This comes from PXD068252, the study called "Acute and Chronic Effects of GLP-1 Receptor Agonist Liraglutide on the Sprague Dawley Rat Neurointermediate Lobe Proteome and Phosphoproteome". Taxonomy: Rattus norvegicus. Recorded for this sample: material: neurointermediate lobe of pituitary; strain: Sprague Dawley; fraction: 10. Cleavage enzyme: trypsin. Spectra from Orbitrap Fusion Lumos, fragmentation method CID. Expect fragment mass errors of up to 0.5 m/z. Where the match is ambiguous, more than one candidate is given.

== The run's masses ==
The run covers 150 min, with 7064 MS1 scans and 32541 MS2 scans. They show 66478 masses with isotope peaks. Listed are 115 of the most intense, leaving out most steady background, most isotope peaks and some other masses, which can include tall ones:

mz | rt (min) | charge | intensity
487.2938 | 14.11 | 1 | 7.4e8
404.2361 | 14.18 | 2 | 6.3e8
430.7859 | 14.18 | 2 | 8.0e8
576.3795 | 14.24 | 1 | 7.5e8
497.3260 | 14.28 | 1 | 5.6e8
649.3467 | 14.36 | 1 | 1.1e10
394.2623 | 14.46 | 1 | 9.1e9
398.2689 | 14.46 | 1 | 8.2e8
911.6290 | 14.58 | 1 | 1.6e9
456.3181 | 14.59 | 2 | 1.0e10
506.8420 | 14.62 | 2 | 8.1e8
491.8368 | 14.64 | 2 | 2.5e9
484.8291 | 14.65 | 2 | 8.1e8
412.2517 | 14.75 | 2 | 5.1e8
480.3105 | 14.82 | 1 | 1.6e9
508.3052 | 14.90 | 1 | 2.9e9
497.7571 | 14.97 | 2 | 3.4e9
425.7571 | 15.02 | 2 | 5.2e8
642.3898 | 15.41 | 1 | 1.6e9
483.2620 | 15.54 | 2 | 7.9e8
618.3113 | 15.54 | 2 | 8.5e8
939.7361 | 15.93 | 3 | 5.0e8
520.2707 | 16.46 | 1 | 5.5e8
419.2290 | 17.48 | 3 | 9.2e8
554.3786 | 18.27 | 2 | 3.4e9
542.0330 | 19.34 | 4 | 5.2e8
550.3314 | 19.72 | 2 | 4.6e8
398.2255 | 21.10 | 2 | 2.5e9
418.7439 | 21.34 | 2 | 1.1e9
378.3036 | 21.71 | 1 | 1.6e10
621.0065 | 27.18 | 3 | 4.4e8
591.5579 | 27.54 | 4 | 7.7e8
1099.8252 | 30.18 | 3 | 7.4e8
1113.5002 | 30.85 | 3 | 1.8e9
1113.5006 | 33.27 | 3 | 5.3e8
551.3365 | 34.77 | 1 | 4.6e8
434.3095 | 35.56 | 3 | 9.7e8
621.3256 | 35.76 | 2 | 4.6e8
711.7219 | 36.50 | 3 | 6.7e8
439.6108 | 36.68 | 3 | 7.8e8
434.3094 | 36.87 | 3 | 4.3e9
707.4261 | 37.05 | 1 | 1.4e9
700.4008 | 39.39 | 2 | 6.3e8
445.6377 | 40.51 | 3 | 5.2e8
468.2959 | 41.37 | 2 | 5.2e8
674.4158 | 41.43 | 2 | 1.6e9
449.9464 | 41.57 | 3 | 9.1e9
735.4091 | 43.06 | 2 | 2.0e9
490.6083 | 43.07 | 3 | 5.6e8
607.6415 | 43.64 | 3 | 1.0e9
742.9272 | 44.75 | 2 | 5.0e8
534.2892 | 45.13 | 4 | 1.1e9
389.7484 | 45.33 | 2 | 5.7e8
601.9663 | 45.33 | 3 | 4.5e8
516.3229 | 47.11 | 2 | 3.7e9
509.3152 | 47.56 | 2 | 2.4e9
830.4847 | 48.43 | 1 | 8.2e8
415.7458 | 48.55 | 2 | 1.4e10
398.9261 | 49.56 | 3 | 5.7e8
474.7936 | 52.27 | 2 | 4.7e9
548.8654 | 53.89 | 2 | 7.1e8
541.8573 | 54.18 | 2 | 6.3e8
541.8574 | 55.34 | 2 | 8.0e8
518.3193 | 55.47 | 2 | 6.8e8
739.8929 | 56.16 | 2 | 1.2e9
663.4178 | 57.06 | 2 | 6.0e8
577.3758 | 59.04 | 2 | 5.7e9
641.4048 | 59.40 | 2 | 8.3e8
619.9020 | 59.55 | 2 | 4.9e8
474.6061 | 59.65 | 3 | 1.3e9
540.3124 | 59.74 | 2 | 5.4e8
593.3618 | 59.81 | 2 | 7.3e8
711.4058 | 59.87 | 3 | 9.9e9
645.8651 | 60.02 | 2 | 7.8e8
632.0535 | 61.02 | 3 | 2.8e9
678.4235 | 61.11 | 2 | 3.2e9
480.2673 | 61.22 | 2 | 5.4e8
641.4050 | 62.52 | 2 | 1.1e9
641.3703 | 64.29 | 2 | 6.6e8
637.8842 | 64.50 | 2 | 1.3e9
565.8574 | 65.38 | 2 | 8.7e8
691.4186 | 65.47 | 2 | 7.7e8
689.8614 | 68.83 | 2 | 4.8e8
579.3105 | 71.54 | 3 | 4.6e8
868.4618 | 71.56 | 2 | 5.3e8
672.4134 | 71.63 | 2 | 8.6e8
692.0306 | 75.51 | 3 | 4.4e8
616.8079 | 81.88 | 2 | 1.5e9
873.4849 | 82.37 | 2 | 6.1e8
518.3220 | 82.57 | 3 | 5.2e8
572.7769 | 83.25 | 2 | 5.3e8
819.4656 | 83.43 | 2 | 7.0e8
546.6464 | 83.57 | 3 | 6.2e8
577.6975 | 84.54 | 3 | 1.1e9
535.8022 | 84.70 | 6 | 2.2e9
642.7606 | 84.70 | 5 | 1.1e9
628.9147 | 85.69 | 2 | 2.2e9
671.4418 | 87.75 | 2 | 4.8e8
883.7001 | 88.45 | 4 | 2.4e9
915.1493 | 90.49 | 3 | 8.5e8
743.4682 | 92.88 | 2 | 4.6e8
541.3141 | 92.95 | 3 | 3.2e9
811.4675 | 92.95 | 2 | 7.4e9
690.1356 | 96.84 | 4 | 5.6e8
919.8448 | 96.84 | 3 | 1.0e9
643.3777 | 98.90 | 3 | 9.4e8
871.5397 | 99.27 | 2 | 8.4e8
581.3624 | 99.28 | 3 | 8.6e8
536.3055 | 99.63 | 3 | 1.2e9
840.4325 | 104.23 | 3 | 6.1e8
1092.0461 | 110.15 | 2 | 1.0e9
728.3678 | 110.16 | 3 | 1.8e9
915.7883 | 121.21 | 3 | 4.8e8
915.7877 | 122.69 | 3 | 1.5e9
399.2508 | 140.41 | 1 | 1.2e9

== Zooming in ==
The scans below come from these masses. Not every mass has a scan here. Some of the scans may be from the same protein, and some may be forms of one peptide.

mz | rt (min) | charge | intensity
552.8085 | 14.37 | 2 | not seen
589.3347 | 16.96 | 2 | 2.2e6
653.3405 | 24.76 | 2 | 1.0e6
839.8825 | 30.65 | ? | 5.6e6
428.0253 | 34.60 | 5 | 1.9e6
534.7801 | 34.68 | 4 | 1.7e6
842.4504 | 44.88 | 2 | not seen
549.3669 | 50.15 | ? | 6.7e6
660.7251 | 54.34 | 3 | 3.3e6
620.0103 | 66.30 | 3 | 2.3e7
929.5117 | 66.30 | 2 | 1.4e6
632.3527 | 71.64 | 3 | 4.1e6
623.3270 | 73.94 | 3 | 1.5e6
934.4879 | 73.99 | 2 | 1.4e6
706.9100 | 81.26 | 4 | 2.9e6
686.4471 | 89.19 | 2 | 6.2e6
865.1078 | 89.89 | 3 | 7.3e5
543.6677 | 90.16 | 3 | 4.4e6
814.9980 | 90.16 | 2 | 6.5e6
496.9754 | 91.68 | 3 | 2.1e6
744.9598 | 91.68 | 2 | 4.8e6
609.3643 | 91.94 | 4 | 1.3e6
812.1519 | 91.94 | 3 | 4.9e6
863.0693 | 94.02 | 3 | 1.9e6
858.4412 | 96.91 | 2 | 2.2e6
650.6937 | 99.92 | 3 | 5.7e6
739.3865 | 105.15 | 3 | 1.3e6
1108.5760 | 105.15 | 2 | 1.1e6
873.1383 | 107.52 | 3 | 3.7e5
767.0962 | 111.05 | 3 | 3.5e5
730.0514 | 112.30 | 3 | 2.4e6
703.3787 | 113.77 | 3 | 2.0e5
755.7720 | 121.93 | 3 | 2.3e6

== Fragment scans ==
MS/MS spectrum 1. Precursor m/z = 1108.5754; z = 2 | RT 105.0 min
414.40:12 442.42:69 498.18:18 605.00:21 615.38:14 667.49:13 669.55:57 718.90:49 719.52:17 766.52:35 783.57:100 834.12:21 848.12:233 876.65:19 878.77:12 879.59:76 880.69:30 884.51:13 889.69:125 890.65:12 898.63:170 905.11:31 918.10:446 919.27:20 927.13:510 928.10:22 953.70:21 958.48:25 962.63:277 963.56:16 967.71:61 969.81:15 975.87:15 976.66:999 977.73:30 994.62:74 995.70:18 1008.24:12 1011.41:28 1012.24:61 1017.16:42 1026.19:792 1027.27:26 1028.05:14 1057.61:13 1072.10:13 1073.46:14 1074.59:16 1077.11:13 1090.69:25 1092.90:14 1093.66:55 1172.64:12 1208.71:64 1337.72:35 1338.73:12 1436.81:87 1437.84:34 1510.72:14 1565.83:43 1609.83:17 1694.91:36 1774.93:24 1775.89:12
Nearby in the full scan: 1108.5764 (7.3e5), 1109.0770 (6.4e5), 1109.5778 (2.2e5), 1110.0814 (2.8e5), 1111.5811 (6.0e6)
Peaks accounted for: 1774.93 = y16, 442.42 = b1 +(tmtpro)-H, 766.52 = b4 +PQV, 994.62 = b6 +ID, 1093.66 = b7 +V, 1208.71 = b8 +D, 605.00 = b8(2+), 1436.81 = b10 +EV, 718.90 = b10(2+), 1565.83 = b11 +E, 783.57 = b11(2+), 1694.91 = b12 +E, 848.12 = b12(2+), 898.63 = b13(2+) +T, 927.13 = b14(2+) +G, 1026.19 = b16(2+) +VV, 889.69 = b13-H2O(2+), 918.10 = b14-H2O(2+), 976.66 = b15(2+) or b6-H2O, 995.70 = b6+i, 1437.84 = b10+i, 1775.89 = y16+i
Proposed peptide: (tmtpro)-HPQVIDVDEVEETGVVF
Assignment confidence: 99%

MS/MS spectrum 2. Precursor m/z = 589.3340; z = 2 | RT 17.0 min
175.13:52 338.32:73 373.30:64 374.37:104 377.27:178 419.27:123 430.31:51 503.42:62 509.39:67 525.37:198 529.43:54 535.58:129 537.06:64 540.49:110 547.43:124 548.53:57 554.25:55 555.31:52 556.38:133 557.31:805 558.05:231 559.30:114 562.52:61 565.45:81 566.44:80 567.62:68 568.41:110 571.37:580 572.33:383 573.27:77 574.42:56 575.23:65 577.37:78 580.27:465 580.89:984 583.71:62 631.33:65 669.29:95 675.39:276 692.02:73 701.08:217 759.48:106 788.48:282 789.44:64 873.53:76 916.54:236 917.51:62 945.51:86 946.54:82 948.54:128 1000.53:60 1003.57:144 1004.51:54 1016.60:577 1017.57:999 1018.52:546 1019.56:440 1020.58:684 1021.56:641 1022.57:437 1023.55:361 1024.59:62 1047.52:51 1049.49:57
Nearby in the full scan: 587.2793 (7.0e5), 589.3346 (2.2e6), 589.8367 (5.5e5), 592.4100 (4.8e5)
Peaks accounted for: 175.13 = y1 +R, 503.42 = y4 +LQS, 631.33 = y5 +Q, 759.48 = y6 +Q, 419.27 = b1 +(tmtpro)-N, 547.43 = b2 +Q, 675.39 = b3 +Q, 788.48 = b4 +L, 916.54 = b5 +Q, 1003.57 = b6 +S, 529.43 = b2-H2O, 580.27 = precursor-H2O(2+), 548.53 = b2+i, 789.44 = b4+i, 917.51 = b5+i, 1004.51 = b6+i
Proposed peptide: (tmtpro)-NQQLQSR
Assignment confidence: 99%

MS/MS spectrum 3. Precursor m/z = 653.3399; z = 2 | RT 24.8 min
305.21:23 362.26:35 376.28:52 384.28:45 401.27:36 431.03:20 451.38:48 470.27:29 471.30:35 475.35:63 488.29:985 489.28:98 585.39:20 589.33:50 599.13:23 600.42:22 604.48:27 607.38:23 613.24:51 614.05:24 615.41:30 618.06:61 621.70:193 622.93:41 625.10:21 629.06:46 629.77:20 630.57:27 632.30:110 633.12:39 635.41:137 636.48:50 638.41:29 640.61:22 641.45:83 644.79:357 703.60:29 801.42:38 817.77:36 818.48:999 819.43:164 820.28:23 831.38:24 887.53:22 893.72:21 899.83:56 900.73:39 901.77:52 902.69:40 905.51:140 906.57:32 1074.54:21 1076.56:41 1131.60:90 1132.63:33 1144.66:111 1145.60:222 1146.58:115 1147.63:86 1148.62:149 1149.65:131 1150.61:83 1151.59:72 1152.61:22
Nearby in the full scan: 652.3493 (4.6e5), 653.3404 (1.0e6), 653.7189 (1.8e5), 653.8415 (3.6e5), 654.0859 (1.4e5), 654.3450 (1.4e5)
Peaks accounted for: 401.27 = y3 +PER, 488.29 = y4 +S, 831.38 = y7 +NND, 362.26 = b1 +(tmtpro)-G, 475.35 = b2 +L, 589.33 = b3 +N, 818.48 = b5 +ND, 905.51 = b6 +S, 1131.60 = b8 +PE, 384.28 = y3-NH3, 470.27 = y4-H2O, 471.30 = y4-NH3, 585.39 = y5-H2O, 801.42 = b5-NH3, 887.53 = b6-H2O, 644.79 = precursor-H2O(2+), 489.28 = y4+i, 819.43 = b5+i, 906.57 = b6+i, 1132.63 = b8+i
Proposed peptide: (tmtpro)-GLNNDSPER
Assignment confidence: 99%

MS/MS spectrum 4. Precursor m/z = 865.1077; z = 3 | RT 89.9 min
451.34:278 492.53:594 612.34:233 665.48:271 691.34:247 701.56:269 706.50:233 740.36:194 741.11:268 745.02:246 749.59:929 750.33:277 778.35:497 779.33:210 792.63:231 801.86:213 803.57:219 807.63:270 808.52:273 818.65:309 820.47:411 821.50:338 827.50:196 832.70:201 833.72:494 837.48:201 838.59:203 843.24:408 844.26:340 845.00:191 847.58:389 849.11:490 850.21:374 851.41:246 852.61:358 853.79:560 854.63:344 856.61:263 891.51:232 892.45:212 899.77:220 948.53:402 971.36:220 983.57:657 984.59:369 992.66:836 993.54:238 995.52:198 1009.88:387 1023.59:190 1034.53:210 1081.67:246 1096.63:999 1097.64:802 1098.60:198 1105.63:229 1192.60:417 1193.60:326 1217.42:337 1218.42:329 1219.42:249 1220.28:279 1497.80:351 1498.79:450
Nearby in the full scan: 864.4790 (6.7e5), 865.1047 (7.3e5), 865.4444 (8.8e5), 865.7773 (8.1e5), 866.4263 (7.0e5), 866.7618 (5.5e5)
Peaks accounted for: 691.34 = y5, 778.35 = y6 +S, 891.51 = y7 +L, 992.66 = y8 +T, 1105.63 = y9 +L, 1192.60 = y10 +S, 665.48 = y11(2+) +H, 1497.80 = y13 +PA, 749.59 = y13(2+), 706.50 = b3 +(tmtpro)-C(cam)LQ, 820.47 = b4 +N, 983.57 = b5 +Y, 1096.63 = b6 +I, 701.56 = b9(2+) +PAH, 745.02 = b10(2+) +S, 801.86 = b11(2+) +L, 740.36 = y13-H2O(2+), 792.63 = b11-H2O(2+), 899.77 = b13-H2O(2+), 779.33 = y6+i, 984.59 = b5+i, 993.54 = y8+i, 1097.64 = b6+i
Proposed peptide: (tmtpro)-C(cam)LQNYIPAHSLTLSC(cam)PVC(cam)R
Assignment confidence: 99%

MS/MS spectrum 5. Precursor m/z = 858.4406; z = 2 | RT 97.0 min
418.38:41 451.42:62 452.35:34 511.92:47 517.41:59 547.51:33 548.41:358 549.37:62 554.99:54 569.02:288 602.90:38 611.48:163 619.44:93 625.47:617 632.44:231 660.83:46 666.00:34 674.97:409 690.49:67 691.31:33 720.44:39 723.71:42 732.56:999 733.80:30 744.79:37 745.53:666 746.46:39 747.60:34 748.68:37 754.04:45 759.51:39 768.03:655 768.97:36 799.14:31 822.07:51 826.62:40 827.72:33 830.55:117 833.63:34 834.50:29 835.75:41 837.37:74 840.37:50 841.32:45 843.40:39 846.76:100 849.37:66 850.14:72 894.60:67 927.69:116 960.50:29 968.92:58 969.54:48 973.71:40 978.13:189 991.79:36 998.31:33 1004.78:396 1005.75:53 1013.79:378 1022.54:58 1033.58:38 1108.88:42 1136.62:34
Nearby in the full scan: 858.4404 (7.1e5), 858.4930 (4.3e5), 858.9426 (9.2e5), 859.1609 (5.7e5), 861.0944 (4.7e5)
Peaks accounted for: 969.54 = y8, 690.49 = b3 +(tmtpro)-FTH, 894.60 = b5 +GF, 1022.54 = b6 +Q, 1136.62 = b7 +N, 569.02 = b7(2+), 625.47 = b8(2+) +I, 674.97 = b9(2+) +V, 732.56 = b10(2+) +D, 768.03 = b11(2+) +A, 691.31 = b3+i
Proposed peptide: (tmtpro)-FTHGFQNIVDAY
Assignment confidence: 99%

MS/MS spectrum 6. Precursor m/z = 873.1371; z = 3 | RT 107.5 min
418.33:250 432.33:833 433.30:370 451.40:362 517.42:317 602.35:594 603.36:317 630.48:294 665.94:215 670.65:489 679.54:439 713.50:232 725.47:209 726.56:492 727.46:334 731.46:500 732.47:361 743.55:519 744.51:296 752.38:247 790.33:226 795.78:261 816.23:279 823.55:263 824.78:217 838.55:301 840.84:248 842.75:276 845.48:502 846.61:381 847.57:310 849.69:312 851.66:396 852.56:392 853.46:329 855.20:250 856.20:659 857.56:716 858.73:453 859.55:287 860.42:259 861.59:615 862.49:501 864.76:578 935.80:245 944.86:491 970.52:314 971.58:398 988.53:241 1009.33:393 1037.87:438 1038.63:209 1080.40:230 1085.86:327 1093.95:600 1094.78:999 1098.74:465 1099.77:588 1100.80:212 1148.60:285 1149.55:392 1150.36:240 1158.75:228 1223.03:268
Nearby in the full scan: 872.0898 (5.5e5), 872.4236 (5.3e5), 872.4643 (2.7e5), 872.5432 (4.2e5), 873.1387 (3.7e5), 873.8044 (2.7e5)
Peaks accounted for: 432.33 = y3 +QER, 602.35 = y5 +GI, 731.46 = y6 +E, 860.42 = y7 +E, 988.53 = y8 +Q, 1148.60 = y9 +C(cam), 418.33 = b1 +(tmtpro)-L, 517.42 = b2 +V, 630.48 = b3 +L, 743.55 = b4 +L, 857.56 = b5 +N, 1098.74 = b7 +LQ, 1093.95 = b17(2+), 665.94 = y11-H2O(2+), 725.47 = b4-H2O, 744.51 = b4+i, 858.73 = b5+i
Proposed peptide: (tmtpro)-LVLLNLQGNSLC(cam)QEEGIQER
Assignment confidence: 99%

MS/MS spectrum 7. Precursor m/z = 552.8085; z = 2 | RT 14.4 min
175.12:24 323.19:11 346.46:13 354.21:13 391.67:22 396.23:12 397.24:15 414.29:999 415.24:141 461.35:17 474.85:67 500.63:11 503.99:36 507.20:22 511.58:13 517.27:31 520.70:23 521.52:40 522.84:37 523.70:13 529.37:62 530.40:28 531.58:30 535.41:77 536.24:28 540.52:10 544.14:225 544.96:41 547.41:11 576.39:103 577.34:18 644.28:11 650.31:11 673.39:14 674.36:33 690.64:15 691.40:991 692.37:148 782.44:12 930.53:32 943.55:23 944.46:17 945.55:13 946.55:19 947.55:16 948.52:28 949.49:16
Peaks accounted for: 175.12 = y1 +R, 414.29 = y4 +PAA, 529.37 = y5 +D, 576.39 = b2 +(tmtpro)-RD, 691.40 = b3 +D, 930.53 = b6 +PAA, 674.36 = b3-NH3, 544.14 = precursor-H2O(2+), 415.24 = y4+i, 530.40 = y5+i, 577.34 = b2+i, 692.37 = b3+i
Proposed peptide: (tmtpro)-RDDPAAR
Assignment confidence: 95%

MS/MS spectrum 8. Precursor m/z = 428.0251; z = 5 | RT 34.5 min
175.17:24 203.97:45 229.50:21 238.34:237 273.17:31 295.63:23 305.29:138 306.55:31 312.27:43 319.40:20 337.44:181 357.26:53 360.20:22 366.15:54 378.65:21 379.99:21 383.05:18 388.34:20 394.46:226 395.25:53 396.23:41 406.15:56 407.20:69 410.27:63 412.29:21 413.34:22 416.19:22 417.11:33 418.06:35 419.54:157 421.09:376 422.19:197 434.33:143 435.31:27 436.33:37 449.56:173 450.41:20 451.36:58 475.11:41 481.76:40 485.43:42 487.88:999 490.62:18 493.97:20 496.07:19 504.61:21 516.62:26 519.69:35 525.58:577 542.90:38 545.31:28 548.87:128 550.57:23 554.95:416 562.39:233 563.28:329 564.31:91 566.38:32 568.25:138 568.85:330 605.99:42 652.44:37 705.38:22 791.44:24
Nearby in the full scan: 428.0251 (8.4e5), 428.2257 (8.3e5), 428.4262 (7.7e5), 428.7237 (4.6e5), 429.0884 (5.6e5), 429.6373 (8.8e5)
Peaks accounted for: 175.17 = y1 +R, 312.27 = y2 +H, 475.11 = y3 +Y, 238.34 = y3(2+), 705.38 = y5 +DD, 449.56 = y8(3+) +AHK(tmtpro), 487.88 = y9(3+) +D, 525.58 = y10(3+) +I, 568.25 = y11(3+) +E, 434.33 = b1 +(tmtpro)-E, 563.28 = b2 +E, 791.44 = b4 +ID, 554.95 = b9(3+), 545.31 = b2-H2O, 435.31 = b1+i, 564.31 = b2+i
Proposed peptide: (tmtpro)-EEIDAHK(tmtpro)DDYHR
Assignment confidence: 99%

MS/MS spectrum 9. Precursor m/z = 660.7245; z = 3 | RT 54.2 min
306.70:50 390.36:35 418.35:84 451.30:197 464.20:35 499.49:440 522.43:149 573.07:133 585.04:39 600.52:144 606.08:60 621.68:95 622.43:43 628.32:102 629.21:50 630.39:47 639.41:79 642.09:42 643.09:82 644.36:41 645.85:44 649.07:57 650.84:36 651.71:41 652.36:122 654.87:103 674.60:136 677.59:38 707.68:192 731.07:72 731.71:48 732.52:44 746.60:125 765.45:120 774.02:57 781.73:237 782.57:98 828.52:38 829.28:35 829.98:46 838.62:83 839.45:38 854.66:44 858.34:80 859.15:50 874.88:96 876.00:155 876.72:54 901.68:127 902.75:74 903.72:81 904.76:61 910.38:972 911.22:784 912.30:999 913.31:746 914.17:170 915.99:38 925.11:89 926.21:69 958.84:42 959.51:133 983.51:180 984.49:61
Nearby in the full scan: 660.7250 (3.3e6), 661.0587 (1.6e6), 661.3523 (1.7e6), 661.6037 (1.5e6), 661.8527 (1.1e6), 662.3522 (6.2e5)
Peaks accounted for: 451.30 = y1 +K(tmtpro), 499.49 = y3(2+) +NK(tmtpro), 600.52 = y5(2+) +SD, 746.60 = y7(2+) +YE, 418.35 = b1 +(tmtpro)-L, 652.36 = b3 +AY, 983.51 = b6 +ESD, 765.45 = b8(2+) +NK(tmtpro), 390.36 = a1, 654.87 = precursor-H2O(3+), 984.49 = b6+i
Proposed peptide: (tmtpro)-LAYESDNK(tmtpro)K(tmtpro)
Assignment confidence: 98%

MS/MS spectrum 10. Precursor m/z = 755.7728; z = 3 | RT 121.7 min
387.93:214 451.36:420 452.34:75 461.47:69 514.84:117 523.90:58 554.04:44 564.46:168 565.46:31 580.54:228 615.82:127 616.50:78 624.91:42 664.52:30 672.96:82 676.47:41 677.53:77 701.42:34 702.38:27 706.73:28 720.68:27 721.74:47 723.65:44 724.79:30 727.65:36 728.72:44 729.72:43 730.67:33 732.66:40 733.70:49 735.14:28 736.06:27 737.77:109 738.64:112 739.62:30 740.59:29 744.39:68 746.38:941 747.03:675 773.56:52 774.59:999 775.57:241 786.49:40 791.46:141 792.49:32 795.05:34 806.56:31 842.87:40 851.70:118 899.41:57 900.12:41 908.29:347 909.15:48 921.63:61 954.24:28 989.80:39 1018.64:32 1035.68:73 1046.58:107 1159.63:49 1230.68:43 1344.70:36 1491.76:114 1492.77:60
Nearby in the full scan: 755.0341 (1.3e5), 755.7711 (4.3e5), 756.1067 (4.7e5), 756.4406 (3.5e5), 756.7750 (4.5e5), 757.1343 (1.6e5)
Peaks accounted for: 451.36 = y1 +K(tmtpro), 564.46 = y2 +L, 677.53 = y3 +L, 774.59 = y4 +P, 387.93 = y4(2+), 921.63 = y5 +F, 461.47 = y5(2+), 1035.68 = y6 +N, 554.04 = y7(2+) +A, 676.47 = b3 +(tmtpro)-EEL, 791.46 = b4 +D, 1046.58 = b7 +PSA, 523.90 = b7(2+), 1159.63 = b8 +L, 580.54 = b8(2+), 1230.68 = b9 +A, 615.82 = b9(2+), 1344.70 = b10 +N, 672.96 = b10(2+), 1491.76 = b11 +F, 746.38 = b11(2+), 795.05 = b12(2+) +P, 851.70 = b13(2+) +L, 908.29 = b14(2+) +L, 1018.64 = y6-NH3, 514.84 = b7-H2O(2+), 737.77 = y11(2+) or b11-H2O(2+), 452.34 = y1+i, 565.46 = y2+i, 775.57 = y4+i, 792.49 = b4+i, 1492.77 = b11+i
Proposed peptide: (tmtpro)-EELDPSALANFPLLK(tmtpro)
Assignment confidence: 99%

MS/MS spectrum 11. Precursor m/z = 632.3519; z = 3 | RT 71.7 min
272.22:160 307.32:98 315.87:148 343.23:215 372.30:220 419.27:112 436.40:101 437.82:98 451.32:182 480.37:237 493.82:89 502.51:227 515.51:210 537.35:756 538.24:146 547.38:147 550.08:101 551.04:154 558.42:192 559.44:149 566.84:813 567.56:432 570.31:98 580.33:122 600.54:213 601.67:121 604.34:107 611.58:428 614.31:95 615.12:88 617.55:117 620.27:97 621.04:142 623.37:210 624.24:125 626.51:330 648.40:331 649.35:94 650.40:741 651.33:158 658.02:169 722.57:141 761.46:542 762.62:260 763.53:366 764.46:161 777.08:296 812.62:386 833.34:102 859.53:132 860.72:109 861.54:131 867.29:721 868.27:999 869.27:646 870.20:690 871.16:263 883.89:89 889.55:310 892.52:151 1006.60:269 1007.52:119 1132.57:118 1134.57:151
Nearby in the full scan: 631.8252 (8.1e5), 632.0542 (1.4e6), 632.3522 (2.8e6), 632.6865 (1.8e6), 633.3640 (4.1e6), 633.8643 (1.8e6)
Peaks accounted for: 272.22 = y2 +PR, 343.23 = y3 +A, 480.37 = y4 +H, 537.35 = y5 +G, 650.40 = y6 +L, 763.53 = y7 +I, 892.52 = y8 +E, 1006.60 = y9 +N, 1134.57 = y10 +Q, 419.27 = b1 +(tmtpro)-N, 547.38 = b2 +Q, 648.40 = b3 +T, 761.46 = b4 +L, 889.55 = b5 +Q, 1132.57 = b7 +NE, 566.84 = b7(2+), 623.37 = b8(2+) +I, 777.08 = b11(2+) +LGH, 812.62 = b12(2+) +A, 626.51 = precursor-H2O(3+), 538.24 = y5+i, 649.35 = b3+i, 651.33 = y6+i, 762.62 = b4+i, 764.46 = y7+i, 1007.52 = y9+i
Proposed peptide: (tmtpro)-NQTLQNEILGHAPR
Assignment confidence: 99%

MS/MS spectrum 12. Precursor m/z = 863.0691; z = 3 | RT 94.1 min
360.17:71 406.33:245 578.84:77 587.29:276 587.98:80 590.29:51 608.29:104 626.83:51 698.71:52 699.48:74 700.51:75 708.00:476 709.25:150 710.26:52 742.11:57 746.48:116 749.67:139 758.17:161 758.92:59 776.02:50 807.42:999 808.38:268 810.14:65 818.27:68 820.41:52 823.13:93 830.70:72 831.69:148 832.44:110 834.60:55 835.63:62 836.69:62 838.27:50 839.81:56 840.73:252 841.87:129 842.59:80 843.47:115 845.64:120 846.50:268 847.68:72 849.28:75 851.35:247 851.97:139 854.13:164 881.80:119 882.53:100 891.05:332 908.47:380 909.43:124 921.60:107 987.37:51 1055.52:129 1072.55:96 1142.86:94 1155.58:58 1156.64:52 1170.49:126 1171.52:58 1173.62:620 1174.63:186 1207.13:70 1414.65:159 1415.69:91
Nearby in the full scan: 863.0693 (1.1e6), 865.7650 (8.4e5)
Peaks accounted for: 807.42 = y6, 908.47 = y7 +T, 1055.52 = y8 +F, 1170.49 = y9 +D, 1414.65 = y11 +PF, 708.00 = y11(2+), 921.60 = y15(2+), 406.33 = b1 +(tmtpro)-T, 746.48 = b4 +PEN, 1072.55 = b7 +NPD, 1173.62 = b8 +T, 587.29 = b8(2+), 709.25 = b10(2+) +PF, 840.73 = b12(2+) +DF, 891.05 = b13(2+) +T, 1142.86 = b17(2+), 1207.13 = b18(2+) +E, 843.47 = b5-NH3, 1155.58 = b8-H2O, 626.83 = b9-H2O(2+), 700.51 = b10-H2O(2+), 831.69 = b12-H2O(2+), 758.17 = b11-H2O(2+) or y12(2+), 808.38 = y6+i, 909.43 = y7+i, 1171.52 = y9+i, 1174.63 = b8+i, 1415.69 = y11+i
Proposed peptide: (tmtpro)-TPENNPDTPFDFTPENYER
Assignment confidence: 99%

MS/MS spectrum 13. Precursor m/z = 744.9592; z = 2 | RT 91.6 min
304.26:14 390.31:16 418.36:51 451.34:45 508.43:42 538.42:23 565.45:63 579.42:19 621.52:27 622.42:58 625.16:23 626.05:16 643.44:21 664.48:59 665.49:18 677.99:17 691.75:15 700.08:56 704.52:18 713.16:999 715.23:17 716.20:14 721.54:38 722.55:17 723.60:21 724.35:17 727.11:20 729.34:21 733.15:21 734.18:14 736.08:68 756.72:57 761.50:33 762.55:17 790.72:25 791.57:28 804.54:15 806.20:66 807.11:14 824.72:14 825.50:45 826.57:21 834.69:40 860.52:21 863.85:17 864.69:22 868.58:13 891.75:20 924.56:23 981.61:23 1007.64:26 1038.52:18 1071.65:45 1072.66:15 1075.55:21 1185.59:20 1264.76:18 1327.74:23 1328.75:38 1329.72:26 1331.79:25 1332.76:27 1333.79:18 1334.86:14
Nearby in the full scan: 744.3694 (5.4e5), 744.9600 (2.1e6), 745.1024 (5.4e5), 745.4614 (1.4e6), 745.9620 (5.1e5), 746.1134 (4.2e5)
Peaks accounted for: 451.34 = y1 +K(tmtpro), 508.43 = y2 +G, 621.52 = y3 +L, 825.50 = y5 +GM(ox), 924.56 = y6 +V, 1071.65 = y7 +F, 418.36 = b1 +(tmtpro)-L, 565.45 = b2 +F, 664.48 = b3 +V, 721.54 = b4 +G, 868.58 = b5 +M(ox), 981.61 = b6 +L, 736.08 = precursor-H2O(2+), 665.49 = b3+i, 722.55 = b4+i, 826.57 = y5+i, 1072.66 = y7+i
Proposed peptide: (tmtpro)-LFVGM(ox)LGK(tmtpro)
Assignment confidence: 99%

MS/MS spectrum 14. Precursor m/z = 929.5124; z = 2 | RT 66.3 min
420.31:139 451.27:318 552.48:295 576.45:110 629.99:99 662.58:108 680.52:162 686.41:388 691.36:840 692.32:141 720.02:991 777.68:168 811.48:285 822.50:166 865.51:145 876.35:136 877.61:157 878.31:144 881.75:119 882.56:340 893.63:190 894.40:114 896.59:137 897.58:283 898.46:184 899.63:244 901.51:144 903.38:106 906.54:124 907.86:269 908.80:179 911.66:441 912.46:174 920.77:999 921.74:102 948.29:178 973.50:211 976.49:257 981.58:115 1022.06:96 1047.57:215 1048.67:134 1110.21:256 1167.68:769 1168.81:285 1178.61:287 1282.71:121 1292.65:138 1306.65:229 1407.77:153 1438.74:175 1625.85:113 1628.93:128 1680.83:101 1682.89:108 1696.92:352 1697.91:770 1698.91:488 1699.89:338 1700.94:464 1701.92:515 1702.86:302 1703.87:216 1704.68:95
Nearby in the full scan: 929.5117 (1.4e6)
Peaks accounted for: 451.27 = y1 +K(tmtpro), 552.48 = y2 +T, 680.52 = y3 +Q, 811.48 = y4 +M, 882.56 = y5 +A, 981.58 = y6 +V, 1167.68 = y7 +W, 1282.71 = y8 +D, 1438.74 = y9 +R, 720.02 = y9(2+), 420.31 = b1 +(tmtpro)-D, 576.45 = b2 +R, 691.36 = b3 +D, 976.49 = b5 +WV, 1047.57 = b6 +A, 1178.61 = b7 +M, 1306.65 = b8 +Q, 1407.77 = b9 +T, 865.51 = y5-NH3, 920.77 = precursor-H2O(2+), 692.32 = b3+i, 1048.67 = b6+i, 1168.81 = y7+i
Proposed peptide: (tmtpro)-DRDWVAMQTK(tmtpro)
Assignment confidence: 99%

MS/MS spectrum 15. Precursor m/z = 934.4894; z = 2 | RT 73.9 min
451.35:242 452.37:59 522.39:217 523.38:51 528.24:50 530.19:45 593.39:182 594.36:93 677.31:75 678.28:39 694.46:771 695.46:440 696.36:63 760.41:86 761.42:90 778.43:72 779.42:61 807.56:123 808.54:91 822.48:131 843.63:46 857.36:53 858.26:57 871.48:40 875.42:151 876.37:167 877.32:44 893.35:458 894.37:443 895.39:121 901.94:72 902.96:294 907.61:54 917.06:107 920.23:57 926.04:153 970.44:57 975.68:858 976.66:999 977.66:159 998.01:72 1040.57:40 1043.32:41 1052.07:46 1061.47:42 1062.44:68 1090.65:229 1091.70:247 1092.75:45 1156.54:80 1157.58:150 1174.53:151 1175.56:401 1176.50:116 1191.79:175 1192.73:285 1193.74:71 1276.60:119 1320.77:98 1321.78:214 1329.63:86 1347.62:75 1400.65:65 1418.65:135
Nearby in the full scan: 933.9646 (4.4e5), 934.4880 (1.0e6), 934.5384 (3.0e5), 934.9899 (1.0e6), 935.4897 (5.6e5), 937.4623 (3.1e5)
Peaks accounted for: 451.35 = y1 +K(tmtpro), 522.39 = y2 +A, 593.39 = y3 +A, 694.46 = y4 +T, 807.56 = y5 +I, 975.68 = y7 +PA, 1090.65 = y8 +D, 1191.79 = y9 +T, 1320.77 = y10 +E, 677.31 = b6, 778.43 = b7 +T, 893.35 = b8 +D, 1061.47 = b10 +PA, 1174.53 = b11 +I, 530.19 = b5-H2O, 760.41 = b7-H2O, 875.42 = b8-H2O, 1156.54 = b11-H2O, 1400.65 = b14-NH3, 452.37 = y1+i, 523.38 = y2+i, 594.36 = y3+i, 678.28 = b6+i, 695.46 = y4+i
Proposed peptide: MSESLETDPAITAAK(tmtpro)
Assignment confidence: 99%

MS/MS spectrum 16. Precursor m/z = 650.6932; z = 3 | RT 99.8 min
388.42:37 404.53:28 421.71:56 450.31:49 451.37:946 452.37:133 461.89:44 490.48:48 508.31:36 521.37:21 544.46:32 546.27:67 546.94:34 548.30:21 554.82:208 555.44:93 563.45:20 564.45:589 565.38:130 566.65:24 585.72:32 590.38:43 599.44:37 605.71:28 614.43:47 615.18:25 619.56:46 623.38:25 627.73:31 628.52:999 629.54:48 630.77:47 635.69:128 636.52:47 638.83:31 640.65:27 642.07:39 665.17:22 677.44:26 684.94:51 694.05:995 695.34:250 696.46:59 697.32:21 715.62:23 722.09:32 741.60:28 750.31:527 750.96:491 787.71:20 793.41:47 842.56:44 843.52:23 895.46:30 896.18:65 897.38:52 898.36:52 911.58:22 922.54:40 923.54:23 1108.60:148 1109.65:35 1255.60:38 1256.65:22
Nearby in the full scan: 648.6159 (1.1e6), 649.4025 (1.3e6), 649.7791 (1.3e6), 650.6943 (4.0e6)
Peaks accounted for: 451.37 = y1 +K(tmtpro), 564.45 = y2 +L, 695.34 = y3 +M, 842.56 = y4 +F, 793.41 = b4, 922.54 = b5 +E, 1108.60 = b7 +GE, 554.82 = b7(2+), 1255.60 = b8 +F, 628.52 = b8(2+), 694.05 = b9(2+) +M, 750.31 = b10(2+) +L, 452.37 = y1+i, 565.38 = y2+i, 696.46 = y3+i, 843.52 = y4+i, 923.54 = b5+i, 1109.65 = b7+i, 1256.65 = b8+i
Proposed peptide: (tmtpro)-VFNQEGEFMLK(tmtpro)
Assignment confidence: 99%

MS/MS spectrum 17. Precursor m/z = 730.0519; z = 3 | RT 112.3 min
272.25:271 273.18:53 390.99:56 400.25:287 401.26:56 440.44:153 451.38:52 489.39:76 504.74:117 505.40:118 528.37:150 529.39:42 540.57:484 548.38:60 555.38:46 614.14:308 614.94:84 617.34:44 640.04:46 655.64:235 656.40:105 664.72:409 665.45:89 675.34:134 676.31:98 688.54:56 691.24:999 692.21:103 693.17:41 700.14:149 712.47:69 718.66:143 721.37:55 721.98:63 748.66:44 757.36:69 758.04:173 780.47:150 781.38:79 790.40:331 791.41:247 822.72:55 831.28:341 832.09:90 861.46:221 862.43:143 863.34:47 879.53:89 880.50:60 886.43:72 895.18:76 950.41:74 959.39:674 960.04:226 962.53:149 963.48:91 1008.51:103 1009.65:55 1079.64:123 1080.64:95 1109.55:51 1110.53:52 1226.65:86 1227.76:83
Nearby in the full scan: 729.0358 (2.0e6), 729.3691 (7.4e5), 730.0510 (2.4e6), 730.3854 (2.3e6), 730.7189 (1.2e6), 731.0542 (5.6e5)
Peaks accounted for: 272.25 = y2 +PR, 400.25 = y3 +Q, 528.37 = y4 +Q, 675.34 = y5 +F, 790.40 = y6 +D, 861.46 = y7 +A, 962.53 = y8 +T, 1109.55 = y9 +F, 555.38 = y9(2+), 489.39 = b2 +(tmtpro)-AL, 780.47 = b4 +YQ, 879.53 = b5 +V, 440.44 = b5(2+), 1008.51 = b6 +E, 1079.64 = b7 +A, 540.57 = b7(2+), 1226.65 = b8 +F, 614.14 = b8(2+), 664.72 = b9(2+) +T, 700.14 = b10(2+) +A, 757.36 = b11(2+) +D, 831.28 = b12(2+) +F, 895.18 = b13(2+) +Q, 959.39 = b14(2+) +Q, 691.24 = b10-H2O(2+), 655.64 = y11(2+) or b9-H2O(2+), 401.26 = y3+i, 529.39 = y4+i, 781.38 = b4+i, 862.43 = y7+i, 880.50 = b5+i, 963.48 = y8+i, 1009.65 = b6+i, 1080.64 = b7+i, 1227.76 = b8+i
Proposed peptide: (tmtpro)-ALYQVEAFTADFQQPR
Assignment confidence: 99%

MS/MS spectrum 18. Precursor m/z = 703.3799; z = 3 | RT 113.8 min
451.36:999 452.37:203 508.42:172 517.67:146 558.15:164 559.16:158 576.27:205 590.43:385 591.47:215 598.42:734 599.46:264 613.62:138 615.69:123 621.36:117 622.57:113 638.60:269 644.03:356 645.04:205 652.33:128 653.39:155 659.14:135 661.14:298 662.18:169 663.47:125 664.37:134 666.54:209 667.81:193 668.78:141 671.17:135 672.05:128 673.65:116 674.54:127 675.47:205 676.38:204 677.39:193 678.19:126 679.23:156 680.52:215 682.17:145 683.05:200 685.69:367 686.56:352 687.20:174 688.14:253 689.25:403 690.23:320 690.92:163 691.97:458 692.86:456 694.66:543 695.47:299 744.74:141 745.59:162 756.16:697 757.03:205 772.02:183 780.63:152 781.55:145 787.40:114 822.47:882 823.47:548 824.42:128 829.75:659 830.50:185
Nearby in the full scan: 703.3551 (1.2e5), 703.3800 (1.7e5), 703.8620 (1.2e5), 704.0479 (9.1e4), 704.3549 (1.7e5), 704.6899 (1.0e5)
Peaks accounted for: 451.36 = y1 +K(tmtpro), 598.42 = y2 +F, 644.03 = y8(2+), 652.33 = b3 +(tmtpro)-AEM(ox), 822.47 = b5 +AV, 756.16 = b11(2+), 829.75 = b12(2+) +F, 452.37 = y1+i, 599.46 = y2+i, 823.47 = b5+i
Proposed peptide: (tmtpro)-AEM(ox)AVPDFSELFK(tmtpro)
Assignment confidence: 90%

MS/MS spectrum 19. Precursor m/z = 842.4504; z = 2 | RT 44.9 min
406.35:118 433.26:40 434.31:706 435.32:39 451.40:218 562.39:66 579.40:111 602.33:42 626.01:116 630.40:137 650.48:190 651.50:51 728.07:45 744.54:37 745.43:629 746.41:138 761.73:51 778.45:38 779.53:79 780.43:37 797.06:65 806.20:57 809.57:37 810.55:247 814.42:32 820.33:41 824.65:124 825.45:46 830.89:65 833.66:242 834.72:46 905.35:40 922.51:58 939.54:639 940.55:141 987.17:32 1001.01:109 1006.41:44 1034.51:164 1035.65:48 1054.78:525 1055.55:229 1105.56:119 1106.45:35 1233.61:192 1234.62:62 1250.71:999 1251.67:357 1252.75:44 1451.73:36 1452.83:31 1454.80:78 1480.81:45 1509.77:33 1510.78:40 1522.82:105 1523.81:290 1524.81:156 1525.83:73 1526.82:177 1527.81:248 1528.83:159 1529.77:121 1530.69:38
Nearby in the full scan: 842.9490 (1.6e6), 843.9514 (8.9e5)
Peaks accounted for: 451.40 = y1 +K(tmtpro), 579.40 = y2 +Q, 650.48 = y3 +A, 779.53 = y4 +E, 939.54 = y5 +C(cam), 1054.78 = y6 +D, 1250.71 = y8 +PV, 626.01 = y8(2+), 434.31 = b1 +(tmtpro)-E, 630.40 = b3 +PV, 745.43 = b4 +D, 905.35 = b5 +C(cam), 1034.51 = b6 +E, 1105.56 = b7 +A, 1233.61 = b8 +Q, 433.26 = y1-H2O, 562.39 = y2-NH3, 922.51 = y5-NH3, 406.35 = a1, 602.33 = a3, 833.66 = precursor-H2O(2+), 435.32 = b1+i, 651.50 = y3+i, 746.41 = b4+i, 780.43 = y4+i, 940.55 = y5+i, 1035.65 = b6+i, 1106.45 = b7+i, 1234.62 = b8+i, 1251.67 = y8+i
Proposed peptide: (tmtpro)-EPVDC(cam)EAQK(tmtpro)
Assignment confidence: 99%

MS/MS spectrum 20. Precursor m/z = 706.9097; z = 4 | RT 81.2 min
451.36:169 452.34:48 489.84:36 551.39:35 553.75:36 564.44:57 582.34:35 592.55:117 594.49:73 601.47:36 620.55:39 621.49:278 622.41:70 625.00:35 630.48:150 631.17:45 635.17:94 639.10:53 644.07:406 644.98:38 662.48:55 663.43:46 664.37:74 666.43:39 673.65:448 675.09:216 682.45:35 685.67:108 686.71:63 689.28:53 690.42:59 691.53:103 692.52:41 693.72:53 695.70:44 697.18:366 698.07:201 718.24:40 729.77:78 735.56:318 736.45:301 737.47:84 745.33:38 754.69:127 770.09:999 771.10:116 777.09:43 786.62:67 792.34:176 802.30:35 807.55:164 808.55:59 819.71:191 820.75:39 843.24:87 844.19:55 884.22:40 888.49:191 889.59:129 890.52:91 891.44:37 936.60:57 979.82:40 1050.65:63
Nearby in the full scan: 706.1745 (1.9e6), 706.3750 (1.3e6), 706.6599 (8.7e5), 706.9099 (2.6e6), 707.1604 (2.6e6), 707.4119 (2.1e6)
Peaks accounted for: 451.36 = y1 +K(tmtpro), 564.44 = y2 +I, 621.49 = y3 +G, 736.45 = y4 +N(deam), 807.55 = y5 +A, 936.60 = y6 +E, 1050.65 = y7 +N, 594.49 = y8(2+) +H, 644.07 = y9(2+) +V, 770.09 = b8(2+), 819.71 = b9(2+) +V, 888.49 = b10(2+) +H, 592.55 = b10(3+), 673.65 = b12(3+) +NE, 735.56 = b14(3+) +AN(deam), 754.69 = b15(3+) +G, 792.34 = b16(3+) +I, 697.18 = b13(3+) or y16(3+), 452.34 = y1+i, 622.41 = y3+i, 808.55 = y5+i
Proposed peptide: (tmtpro)-K(tmtpro)IQQGLFDVHNEAN(deam)GIK(tmtpro)
Assignment confidence: 95%

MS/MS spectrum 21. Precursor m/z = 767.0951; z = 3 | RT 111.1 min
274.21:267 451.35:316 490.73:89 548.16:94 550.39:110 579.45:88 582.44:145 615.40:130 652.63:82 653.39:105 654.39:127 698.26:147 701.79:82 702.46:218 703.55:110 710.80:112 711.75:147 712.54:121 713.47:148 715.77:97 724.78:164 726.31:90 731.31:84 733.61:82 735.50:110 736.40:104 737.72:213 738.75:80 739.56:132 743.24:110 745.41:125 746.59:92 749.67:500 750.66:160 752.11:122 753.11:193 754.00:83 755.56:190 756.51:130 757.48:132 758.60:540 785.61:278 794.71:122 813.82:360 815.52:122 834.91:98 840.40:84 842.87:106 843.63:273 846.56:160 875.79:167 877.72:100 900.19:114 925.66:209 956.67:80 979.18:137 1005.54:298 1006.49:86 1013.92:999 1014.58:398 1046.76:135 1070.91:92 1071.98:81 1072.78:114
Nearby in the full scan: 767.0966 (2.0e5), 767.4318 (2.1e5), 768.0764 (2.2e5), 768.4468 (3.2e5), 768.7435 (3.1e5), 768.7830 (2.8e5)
Peaks accounted for: 274.21 = y2 +VR, 615.40 = y5 +LLD, 743.24 = y12(2+), 834.91 = y14(2+) +AI, 702.46 = b4, 815.52 = b5 +I, 785.61 = b11(2+), 842.87 = b12(2+) +D, 1013.92 = b15(2+) +LLD, 1014.58 = a7, 703.55 = b4+i
Proposed peptide: (tmtpro)-VINAININHEFDLLDVR
Assignment confidence: 95%

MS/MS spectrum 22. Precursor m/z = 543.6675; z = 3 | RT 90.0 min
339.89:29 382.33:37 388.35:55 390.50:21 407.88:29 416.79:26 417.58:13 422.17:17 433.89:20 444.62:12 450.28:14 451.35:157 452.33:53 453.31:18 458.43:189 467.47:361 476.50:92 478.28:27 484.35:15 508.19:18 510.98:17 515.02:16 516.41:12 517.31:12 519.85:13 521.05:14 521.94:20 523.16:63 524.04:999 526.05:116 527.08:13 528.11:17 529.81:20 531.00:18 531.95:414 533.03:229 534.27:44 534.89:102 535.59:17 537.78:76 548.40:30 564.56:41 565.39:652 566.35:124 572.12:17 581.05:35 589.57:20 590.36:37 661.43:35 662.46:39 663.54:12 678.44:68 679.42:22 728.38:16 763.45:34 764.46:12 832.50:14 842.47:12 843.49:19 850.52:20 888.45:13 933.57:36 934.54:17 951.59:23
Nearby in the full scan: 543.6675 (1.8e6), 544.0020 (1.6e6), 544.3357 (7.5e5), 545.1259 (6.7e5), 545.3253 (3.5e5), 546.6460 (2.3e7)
Peaks accounted for: 451.35 = y1 +K(tmtpro), 565.39 = y2 +N, 678.44 = y3 +L, 339.89 = y3(2+), 390.50 = y4(2+) +T, 433.89 = y5(2+) +S, 662.46 = b3 +(tmtpro)-FPL, 763.45 = b4 +T, 850.52 = b5 +S, 951.59 = b6 +T, 476.50 = b6(2+), 548.40 = y2-NH3, 661.43 = y3-NH3, 531.95 = y7-H2O(2+), 416.79 = b5-H2O(2+), 933.57 = b6-H2O, 467.47 = b6-H2O(2+), 524.04 = b7-H2O(2+), 566.35 = y2+i, 663.54 = b3+i, 679.42 = y3+i, 764.46 = b4+i, 934.54 = b6-H2O+i
Proposed peptide: (tmtpro)-FPLTSTLNK(tmtpro)
Assignment confidence: 99%

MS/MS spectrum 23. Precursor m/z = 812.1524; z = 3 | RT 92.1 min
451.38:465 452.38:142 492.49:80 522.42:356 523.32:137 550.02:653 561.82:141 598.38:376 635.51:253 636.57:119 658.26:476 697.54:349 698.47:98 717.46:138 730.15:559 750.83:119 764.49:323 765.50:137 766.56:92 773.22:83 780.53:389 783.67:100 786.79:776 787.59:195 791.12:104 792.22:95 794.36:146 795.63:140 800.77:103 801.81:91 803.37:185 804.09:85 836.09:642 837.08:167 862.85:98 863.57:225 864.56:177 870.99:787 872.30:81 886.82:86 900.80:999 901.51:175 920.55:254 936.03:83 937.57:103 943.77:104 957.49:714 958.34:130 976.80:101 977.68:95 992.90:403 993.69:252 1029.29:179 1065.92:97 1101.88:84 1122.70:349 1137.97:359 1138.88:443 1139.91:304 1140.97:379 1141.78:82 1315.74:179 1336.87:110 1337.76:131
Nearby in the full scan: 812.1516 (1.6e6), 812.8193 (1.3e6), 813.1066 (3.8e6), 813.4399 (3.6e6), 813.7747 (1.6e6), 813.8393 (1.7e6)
Peaks accounted for: 451.38 = y1 +K(tmtpro), 522.42 = y2 +A, 635.51 = y3 +L, 764.49 = y4 +E, 863.57 = y5 +V, 976.80 = y6 +I, 1336.87 = y10, 492.49 = b3(2+) +(tmtpro)-FK(tmtpro)V, 550.02 = b4(2+) +D, 730.15 = b8(2+), 786.79 = b9(2+) +I, 836.09 = b10(2+) +V, 900.80 = b11(2+) +E, 957.49 = b12(2+) +L, 992.90 = b13(2+) +A, 717.46 = y11-H2O(2+), 523.32 = y2+i, 636.57 = y3+i, 765.50 = y4+i
Proposed peptide: (tmtpro)-FK(tmtpro)VDSSGEIVELAK(tmtpro)
Assignment confidence: 99%

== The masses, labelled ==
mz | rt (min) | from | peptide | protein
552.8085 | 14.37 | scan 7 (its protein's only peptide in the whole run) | (tmtpro)-RDDPAAR | Khdrbs1 (rests on one peptide)
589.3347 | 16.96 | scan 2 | (tmtpro)-NQQLQSR | Srgap1
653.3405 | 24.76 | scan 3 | (tmtpro)-GLNNDSPER | Srgap1
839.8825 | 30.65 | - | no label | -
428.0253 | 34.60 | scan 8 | (tmtpro)-EEIDAHK(tmtpro)DDYHR | Spectrin beta chain (A6HCB4)
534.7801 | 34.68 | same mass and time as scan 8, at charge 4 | (tmtpro)-EEIDAHK(tmtpro)DDYHR | Spectrin beta chain (A6HCB4)
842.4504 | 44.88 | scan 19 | (tmtpro)-EPVDC(cam)EAQK(tmtpro) | Clstn3
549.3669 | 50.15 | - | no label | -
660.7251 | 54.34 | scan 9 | (tmtpro)-LAYESDNK(tmtpro)K(tmtpro) | Ttc19
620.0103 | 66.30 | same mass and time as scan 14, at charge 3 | (tmtpro)-DRDWVAMQTK(tmtpro) | Cox4i1
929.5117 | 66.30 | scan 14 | (tmtpro)-DRDWVAMQTK(tmtpro) | Cox4i1
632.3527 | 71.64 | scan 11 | (tmtpro)-NQTLQNEILGHAPR | Spectrin beta chain (A6HCB4)
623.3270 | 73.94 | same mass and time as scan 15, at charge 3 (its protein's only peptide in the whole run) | MSESLETDPAITAAK(tmtpro) | Rab3c (rests on one peptide)
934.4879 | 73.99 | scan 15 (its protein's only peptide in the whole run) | MSESLETDPAITAAK(tmtpro) | Rab3c (rests on one peptide)
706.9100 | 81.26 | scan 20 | (tmtpro)-K(tmtpro)IQQGLFDVHNEAN(deam)GIK(tmtpro) | RCG61209, isoform CRA_b (A6KEH1)
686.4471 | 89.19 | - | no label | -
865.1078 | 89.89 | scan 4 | (tmtpro)-C(cam)LQNYIPAHSLTLSC(cam)PVC(cam)R | Trim2
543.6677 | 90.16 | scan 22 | (tmtpro)-FPLTSTLNK(tmtpro) | Chia
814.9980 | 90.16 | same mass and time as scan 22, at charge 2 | (tmtpro)-FPLTSTLNK(tmtpro) | Chia
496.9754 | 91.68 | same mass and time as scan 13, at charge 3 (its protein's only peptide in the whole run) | (tmtpro)-LFVGM(ox)LGK(tmtpro) | Celf3 (rests on one peptide)
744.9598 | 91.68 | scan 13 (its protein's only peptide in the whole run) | (tmtpro)-LFVGM(ox)LGK(tmtpro) | Celf3 (rests on one peptide)
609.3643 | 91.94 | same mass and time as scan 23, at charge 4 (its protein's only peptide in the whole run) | (tmtpro)-FK(tmtpro)VDSSGEIVELAK(tmtpro) | Myg1 (rests on one peptide)
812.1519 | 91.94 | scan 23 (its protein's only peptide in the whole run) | (tmtpro)-FK(tmtpro)VDSSGEIVELAK(tmtpro) | Myg1 (rests on one peptide)
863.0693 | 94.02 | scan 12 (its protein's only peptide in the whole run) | (tmtpro)-TPENNPDTPFDFTPENYER | Ndufv2 (rests on one peptide)
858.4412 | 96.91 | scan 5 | (tmtpro)-FTHGFQNIVDAY | Atp6v0a1
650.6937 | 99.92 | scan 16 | (tmtpro)-VFNQEGEFMLK(tmtpro) | Trim2
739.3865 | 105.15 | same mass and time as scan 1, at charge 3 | (tmtpro)-HPQVIDVDEVEETGVVF | Nid1
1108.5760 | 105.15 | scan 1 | (tmtpro)-HPQVIDVDEVEETGVVF | Nid1
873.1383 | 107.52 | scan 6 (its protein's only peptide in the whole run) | (tmtpro)-LVLLNLQGNSLC(cam)QEEGIQER | Rabggta (rests on one peptide)
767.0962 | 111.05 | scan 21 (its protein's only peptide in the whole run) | (tmtpro)-VINAININHEFDLLDVR | Mgat3 (rests on one peptide)
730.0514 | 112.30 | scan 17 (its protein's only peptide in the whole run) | (tmtpro)-ALYQVEAFTADFQQPR | Serpina3m (rests on one peptide)
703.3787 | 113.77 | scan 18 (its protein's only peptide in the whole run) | (tmtpro)-AEM(ox)AVPDFSELFK(tmtpro) | Atp13a1 (rests on one peptide)
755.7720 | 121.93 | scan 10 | (tmtpro)-EELDPSALANFPLLK(tmtpro) | Gsta3

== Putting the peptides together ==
- Scans 2 and 3: 2 peptides of SLIT-ROBO Rho GTPase-activating protein 1 (Srgap1, F1M287). These scans cover residues 359-365 and 901-909 of its 1085 residues.
- Scans 4 and 16: 2 peptides of Tripartite motif-containing protein 2 (Trim2, D3ZQG6). These scans cover residues 46-64 and 648-658 of its 744 residues.
- Scans 8 and 11: 2 peptides of Spectrin beta chain (LOC314251, A6HCB4). These scans cover residues 1108-1119 and 1530-1543 of its 2347 residues.